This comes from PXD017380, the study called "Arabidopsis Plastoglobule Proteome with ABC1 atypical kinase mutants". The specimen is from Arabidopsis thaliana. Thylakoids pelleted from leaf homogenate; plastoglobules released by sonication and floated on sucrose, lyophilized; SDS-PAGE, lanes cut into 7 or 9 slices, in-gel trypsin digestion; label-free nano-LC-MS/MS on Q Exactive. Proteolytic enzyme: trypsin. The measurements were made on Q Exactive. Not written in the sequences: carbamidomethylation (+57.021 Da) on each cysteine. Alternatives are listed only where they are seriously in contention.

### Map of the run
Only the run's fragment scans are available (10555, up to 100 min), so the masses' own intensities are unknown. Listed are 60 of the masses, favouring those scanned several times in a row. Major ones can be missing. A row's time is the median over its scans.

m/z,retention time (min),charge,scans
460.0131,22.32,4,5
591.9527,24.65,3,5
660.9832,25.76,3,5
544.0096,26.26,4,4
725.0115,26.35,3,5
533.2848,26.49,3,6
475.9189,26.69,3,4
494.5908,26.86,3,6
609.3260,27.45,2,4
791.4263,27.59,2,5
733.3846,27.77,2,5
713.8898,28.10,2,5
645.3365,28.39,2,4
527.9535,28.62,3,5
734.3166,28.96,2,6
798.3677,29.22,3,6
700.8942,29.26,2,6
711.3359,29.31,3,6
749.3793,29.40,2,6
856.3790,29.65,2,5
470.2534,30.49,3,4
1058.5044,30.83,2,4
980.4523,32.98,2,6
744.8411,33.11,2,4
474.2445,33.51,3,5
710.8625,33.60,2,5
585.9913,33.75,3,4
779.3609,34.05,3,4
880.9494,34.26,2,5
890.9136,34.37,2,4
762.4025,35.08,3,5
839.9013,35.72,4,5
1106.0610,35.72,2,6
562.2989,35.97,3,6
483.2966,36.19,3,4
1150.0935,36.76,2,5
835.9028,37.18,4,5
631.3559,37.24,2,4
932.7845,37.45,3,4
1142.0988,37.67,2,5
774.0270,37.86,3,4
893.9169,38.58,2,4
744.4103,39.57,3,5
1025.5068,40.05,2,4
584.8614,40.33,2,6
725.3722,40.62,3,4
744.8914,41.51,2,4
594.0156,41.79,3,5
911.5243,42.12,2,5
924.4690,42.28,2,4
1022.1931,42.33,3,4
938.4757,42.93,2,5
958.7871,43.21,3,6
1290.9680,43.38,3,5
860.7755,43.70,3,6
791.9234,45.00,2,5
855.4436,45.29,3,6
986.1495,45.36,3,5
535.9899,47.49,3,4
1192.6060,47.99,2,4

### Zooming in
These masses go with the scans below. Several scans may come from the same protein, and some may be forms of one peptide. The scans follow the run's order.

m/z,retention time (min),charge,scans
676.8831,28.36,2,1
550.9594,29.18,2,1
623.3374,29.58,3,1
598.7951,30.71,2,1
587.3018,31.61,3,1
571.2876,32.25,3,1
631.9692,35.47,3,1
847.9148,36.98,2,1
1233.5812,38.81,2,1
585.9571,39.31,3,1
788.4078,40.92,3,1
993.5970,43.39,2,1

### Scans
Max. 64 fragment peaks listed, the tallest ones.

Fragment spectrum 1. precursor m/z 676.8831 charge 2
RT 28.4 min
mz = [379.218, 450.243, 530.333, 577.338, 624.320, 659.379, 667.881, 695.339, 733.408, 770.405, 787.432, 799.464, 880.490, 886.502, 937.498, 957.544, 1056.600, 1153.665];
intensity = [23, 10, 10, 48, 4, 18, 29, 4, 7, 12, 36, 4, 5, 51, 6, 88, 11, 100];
Leading candidate: QAPVAVQENGLVK
Conf.: almost certain
Annotation: {"b5-NH3+": 450.243, "y5+": 530.333, "y11++": 577.338, "y6+": 659.379, "precursor-H2O++": 667.881, "y7-NH3+": 770.405, "y7+": 787.432, "y8+": 886.502, "b9+": 937.498, "y9+": 957.544, "y10+": 1056.600, "y11+": 1153.665}

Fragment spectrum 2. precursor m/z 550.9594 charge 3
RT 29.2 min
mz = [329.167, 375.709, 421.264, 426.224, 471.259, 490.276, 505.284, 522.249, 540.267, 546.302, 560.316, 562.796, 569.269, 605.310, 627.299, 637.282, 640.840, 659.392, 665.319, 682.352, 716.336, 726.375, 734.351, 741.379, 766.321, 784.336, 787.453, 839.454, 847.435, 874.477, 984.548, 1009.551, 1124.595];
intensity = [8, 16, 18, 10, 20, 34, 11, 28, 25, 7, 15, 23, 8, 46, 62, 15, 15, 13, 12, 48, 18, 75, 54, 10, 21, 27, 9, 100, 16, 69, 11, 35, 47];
Leading candidate: AVEAGVDGIIVSNHGGR
Conf.: almost certain
Annotation: {"y4+": 426.224, "y10++": 505.284, "y5+": 540.267, "y11++": 562.796, "y6+": 627.299, "y13++": 640.840, "y7+": 726.375, "y8+": 839.454, "y10+": 1009.551, "y11+": 1124.595}

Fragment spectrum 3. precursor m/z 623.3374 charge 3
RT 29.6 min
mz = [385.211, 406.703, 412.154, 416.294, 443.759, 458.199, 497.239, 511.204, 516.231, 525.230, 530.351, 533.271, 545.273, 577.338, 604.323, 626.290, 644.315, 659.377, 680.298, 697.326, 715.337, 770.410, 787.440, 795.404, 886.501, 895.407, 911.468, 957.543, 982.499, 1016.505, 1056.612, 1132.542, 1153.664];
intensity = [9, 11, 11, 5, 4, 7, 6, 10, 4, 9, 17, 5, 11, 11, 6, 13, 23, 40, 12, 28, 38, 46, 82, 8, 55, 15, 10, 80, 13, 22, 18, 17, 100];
Against scan 1, this peptide measures about 515.24 Da heavier. The peaks in common include that scan's y6+, y7+, y8+, y9+, y10+, y11+ and y11++.
Leading candidate: VSQNSQAPVAVQENGLVK
Conf.: highly likely
Annotation: {"y7-H2O++": 385.211, "y4+": 416.294, "y8++": 443.759, "internal-QNSQ": 458.199, "b5+": 516.231, "y11++": 577.338, "b6-H2O+": 626.290, "b6+": 644.315, "y6+": 659.377, "b7-H2O+": 697.326, "b7+": 715.337, "y7-NH3+": 770.410, "y7+": 787.440, "y8+": 886.501, "b9+": 911.468, "y9+": 957.543, "b10+": 982.499, "y10+": 1056.612, "y11+": 1153.664}

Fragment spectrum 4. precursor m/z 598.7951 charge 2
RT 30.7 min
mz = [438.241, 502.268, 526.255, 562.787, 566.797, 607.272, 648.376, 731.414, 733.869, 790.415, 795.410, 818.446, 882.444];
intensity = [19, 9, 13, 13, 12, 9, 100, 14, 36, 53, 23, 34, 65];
Leading candidate: AGWSM[Oxidation]PIQYK
Conf.: highly likely
Annotation: {"y3+": 438.241, "internal-PIQY": 502.268, "y8-NH3++": 526.255, "y5+": 648.376, "y6+": 795.410, "y7-CH4SO+": 818.446, "y7+": 882.444}

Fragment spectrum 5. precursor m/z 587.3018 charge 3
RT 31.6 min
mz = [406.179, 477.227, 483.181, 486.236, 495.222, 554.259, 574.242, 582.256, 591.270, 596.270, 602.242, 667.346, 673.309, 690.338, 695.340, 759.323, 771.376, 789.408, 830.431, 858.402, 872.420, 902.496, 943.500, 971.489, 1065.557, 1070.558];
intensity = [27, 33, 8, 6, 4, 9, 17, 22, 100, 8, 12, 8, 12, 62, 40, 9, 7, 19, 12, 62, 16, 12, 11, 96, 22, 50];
Leading candidate: VTDEHIYLVVNAGCR[Methyl]
Conf.: highly likely
Annotation: {"y4+": 477.227, "internal-DEHI": 495.222, "a5+": 554.259, "y5-NH3+": 574.242, "b5+": 582.256, "y5+": 591.270, "a6+": 667.346, "y6-NH3+": 673.309, "y6+": 690.338, "b6+": 695.340, "y7+": 789.408, "b7+": 858.402, "y8+": 902.496, "a8+": 943.500, "b8+": 971.489, "y9+": 1065.557, "b9+": 1070.558}

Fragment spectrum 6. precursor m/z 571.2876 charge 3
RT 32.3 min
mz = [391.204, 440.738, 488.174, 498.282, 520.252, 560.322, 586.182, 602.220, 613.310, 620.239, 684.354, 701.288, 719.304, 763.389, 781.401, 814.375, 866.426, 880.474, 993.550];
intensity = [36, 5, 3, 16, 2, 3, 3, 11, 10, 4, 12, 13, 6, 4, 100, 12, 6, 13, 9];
Leading candidate: QNFDDVLVPADHVSR
Conf.: almost certain
Annotation: {"y7++": 391.204, "y8++": 440.738, "y4+": 498.282, "internal-PADHV": 520.252, "b5-H2O+": 602.220, "y5+": 613.310, "b5+": 620.239, "y6+": 684.354, "b6-H2O+": 701.288, "b6+": 719.304, "y7-H2O+": 763.389, "y7+": 781.401, "b7-H2O+": 814.375, "y8+": 880.474, "y9+": 993.550}

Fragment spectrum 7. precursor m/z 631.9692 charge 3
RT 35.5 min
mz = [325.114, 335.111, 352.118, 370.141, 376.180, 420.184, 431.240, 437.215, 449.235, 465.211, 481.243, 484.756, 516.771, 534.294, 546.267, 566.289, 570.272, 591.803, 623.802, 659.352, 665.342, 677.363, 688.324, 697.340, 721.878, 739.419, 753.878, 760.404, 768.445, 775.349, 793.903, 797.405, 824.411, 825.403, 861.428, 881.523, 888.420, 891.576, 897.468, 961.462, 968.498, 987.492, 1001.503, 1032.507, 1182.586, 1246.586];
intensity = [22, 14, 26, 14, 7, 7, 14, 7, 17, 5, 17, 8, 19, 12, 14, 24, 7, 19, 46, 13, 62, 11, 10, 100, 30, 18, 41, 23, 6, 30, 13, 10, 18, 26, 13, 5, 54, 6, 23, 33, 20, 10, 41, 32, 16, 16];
Leading candidate: ENGSLFDVAHM[Oxidation]CGLSLK
Conf.: almost certain
Annotation: {"b4-H2O+": 370.141, "y8-CH4SO++": 449.235, "y8++": 481.243, "y10++": 566.289, "y11-CH4SO++": 591.803, "y11++": 623.802, "y6-H2O+": 659.352, "y12-CH4SO++": 665.342, "y6+": 677.363, "y12-H2O++": 688.324, "y12++": 697.340, "y13-CH4SO++": 721.878, "y13++": 753.878, "y7-CH4SO+": 760.404, "y14++": 797.405, "y7+": 824.411, "y8-CH4SO+": 897.468, "y8+": 961.462, "y9-CH4SO+": 968.498, "y9+": 1032.507, "y11+": 1246.586}

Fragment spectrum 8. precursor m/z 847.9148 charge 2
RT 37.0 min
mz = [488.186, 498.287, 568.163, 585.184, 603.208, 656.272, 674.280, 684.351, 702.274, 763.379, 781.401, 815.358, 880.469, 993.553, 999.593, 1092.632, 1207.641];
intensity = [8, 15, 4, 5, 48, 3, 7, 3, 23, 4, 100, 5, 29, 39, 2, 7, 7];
Compared with scan 6, this peptide measures about 17.03 Da lighter. Recurring here: scan 6's y4+, y6+, y7+, y8+ and y9+. Shifted by that mass: scan 6's b5+ to 603.208, b6+ to 702.274.
Leading candidate: [Gln->pyro-Glu]-QNFDDVLVPADHVSR
Conf.: almost certain
Annotation: {"b4+": 488.186, "y4+": 498.287, "b5-H2O+": 585.184, "b5+": 603.208, "a6+": 674.280, "y6+": 684.351, "b6+": 702.274, "y7-H2O+": 763.379, "y7+": 781.401, "b7+": 815.358, "y8+": 880.469, "y9+": 993.553, "y10+": 1092.632, "y11+": 1207.641}

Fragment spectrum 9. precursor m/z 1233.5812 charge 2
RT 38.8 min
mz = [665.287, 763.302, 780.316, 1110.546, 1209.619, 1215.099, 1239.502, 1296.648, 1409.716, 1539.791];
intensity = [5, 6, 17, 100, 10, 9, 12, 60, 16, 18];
Leading candidate: TGYTGEDGFEISVPDEH[Oxidation]AVDLAK
Conf.: less likely
Not ruled out: TGYTGEDGFEISVP[Oxidation]DEHAVDLAK, less likely
Annotation, taking the likeliest candidate: {"internal-PDEH[Oxidation]AV": 665.287, "b8-H2O+": 763.302, "y10+": 1110.546, "y11+": 1209.619, "b12-H2O+": 1239.502, "y12+": 1296.648, "y13+": 1409.716}

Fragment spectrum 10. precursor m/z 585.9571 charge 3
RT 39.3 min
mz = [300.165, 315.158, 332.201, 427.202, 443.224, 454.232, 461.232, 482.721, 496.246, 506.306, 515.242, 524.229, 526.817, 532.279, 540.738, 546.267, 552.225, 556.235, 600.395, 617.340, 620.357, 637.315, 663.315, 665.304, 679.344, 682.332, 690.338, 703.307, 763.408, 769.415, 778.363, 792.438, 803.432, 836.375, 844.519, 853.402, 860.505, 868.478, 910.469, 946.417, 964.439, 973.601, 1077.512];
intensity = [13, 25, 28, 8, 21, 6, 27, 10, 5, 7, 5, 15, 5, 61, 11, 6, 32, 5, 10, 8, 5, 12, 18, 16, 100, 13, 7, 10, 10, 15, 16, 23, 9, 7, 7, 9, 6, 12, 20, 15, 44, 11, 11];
Leading candidate: ADLLDINGQIFAEQGK + an aluminium ion in place of three protons (+23.958 Da) (site open)
Conf.: about even
Annotation: {"y4-H2O+": 443.224, "y4+": 461.232, "y5-NH3+": 515.242, "a5+": 524.229, "y5+": 532.279, "y10++": 546.267, "b5+": 552.225, "a6+": 637.315, "b6+": 665.304, "y6+": 679.344, "y7+": 792.438, "b8+": 836.375, "b9-H2O+": 946.417, "b9+": 964.439, "b10+": 1077.512}

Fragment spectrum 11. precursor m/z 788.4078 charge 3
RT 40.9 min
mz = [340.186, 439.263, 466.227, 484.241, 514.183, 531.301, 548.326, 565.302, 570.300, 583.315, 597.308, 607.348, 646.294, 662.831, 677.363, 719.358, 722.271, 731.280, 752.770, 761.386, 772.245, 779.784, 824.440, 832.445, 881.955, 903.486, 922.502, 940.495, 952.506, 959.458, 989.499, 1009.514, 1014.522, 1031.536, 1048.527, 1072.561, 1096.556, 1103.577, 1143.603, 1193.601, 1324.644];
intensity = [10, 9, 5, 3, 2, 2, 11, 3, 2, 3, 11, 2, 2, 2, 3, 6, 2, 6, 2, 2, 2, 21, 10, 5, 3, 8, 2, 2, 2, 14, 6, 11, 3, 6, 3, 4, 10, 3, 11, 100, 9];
Leading candidate: VESVSVPLEVMPSGQFEPLYR
Conf.: almost certain
Annotation: {"internal-VPLE": 439.263, "b5-H2O+": 484.241, "y4-NH3+": 531.301, "y4+": 548.326, "internal-PLEVM": 570.300, "b6-H2O+": 583.315, "y10++": 597.308, "internal-PSGQFE": 646.294, "y11++": 662.831, "y5+": 677.363, "y6+": 824.440, "y15++": 881.955, "b9-H2O+": 922.502, "b9+": 940.495, "y7+": 952.506, "y8+": 1009.514, "y9+": 1096.556, "y10+": 1193.601, "y11+": 1324.644}

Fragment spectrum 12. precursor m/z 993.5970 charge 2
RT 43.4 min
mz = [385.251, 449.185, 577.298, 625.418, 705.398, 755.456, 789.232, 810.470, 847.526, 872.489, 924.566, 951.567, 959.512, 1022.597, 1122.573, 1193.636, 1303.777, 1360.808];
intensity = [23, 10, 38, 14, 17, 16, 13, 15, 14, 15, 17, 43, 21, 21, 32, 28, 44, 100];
Leading candidate: SLLALQGPLAAPVLQH[Oxidation]LTK
Conf.: less likely
Not ruled out: SLLALQGPLAAP[Oxidation]VLQHLTK, less likely
Annotation, taking the likeliest candidate: {"b4+": 385.251, "y6+": 755.456, "y8+": 951.567, "y9+": 1022.597, "y12+": 1303.777, "y13+": 1360.808}

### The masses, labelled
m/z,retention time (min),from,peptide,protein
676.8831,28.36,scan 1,QAPVAVQENGLVK,At5g58330
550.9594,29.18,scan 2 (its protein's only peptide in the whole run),AVEAGVDGIIVSNHGGR,GLO3 (rests on one peptide)
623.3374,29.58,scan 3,VSQNSQAPVAVQENGLVK,At5g58330
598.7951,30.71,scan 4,AGWSM[Oxidation]PIQYK,GDCST
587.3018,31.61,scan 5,VTDEHIYLVVNAGCR[Methyl],GDCST
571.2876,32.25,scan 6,QNFDDVLVPADHVSR,At3g58140
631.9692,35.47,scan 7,ENGSLFDVAHM[Oxidation]CGLSLK,GDCST
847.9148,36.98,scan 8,[Gln->pyro-Glu]-QNFDDVLVPADHVSR,At3g58140
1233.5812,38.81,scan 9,TGYTGEDGFEISVPDEH[Oxidation]AVDLAK (only a guess),"GDCST, if the peptide is right"
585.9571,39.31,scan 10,"ADLLDINGQIFAEQGK, carrying an aluminium ion in place of three protons (+23.958 Da) at an undetermined site (only a guess)","At5g58330, if the peptide is right"
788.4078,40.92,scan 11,VESVSVPLEVMPSGQFEPLYR,CYP37
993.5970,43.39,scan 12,SLLALQGPLAAPVLQH[Oxidation]LTK (only a guess),"GDCST, if the peptide is right"

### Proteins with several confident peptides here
- Scans 1 and 3: 2 peptides of Malate dehydrogenase [NADP], chloroplastic (At5g58330, Q8H1E2). These scans cover residues 55-72 of its 443 residues. Scan 10 may belong here too.
- Scans 4, 5 and 7: 3 peptides of Aminomethyltransferase, mitochondrial (GDCST, O65396). These scans cover residues 56-65, 77-93 and 138-152 of its 408 residues. Scans 9 and 12 may belong here too.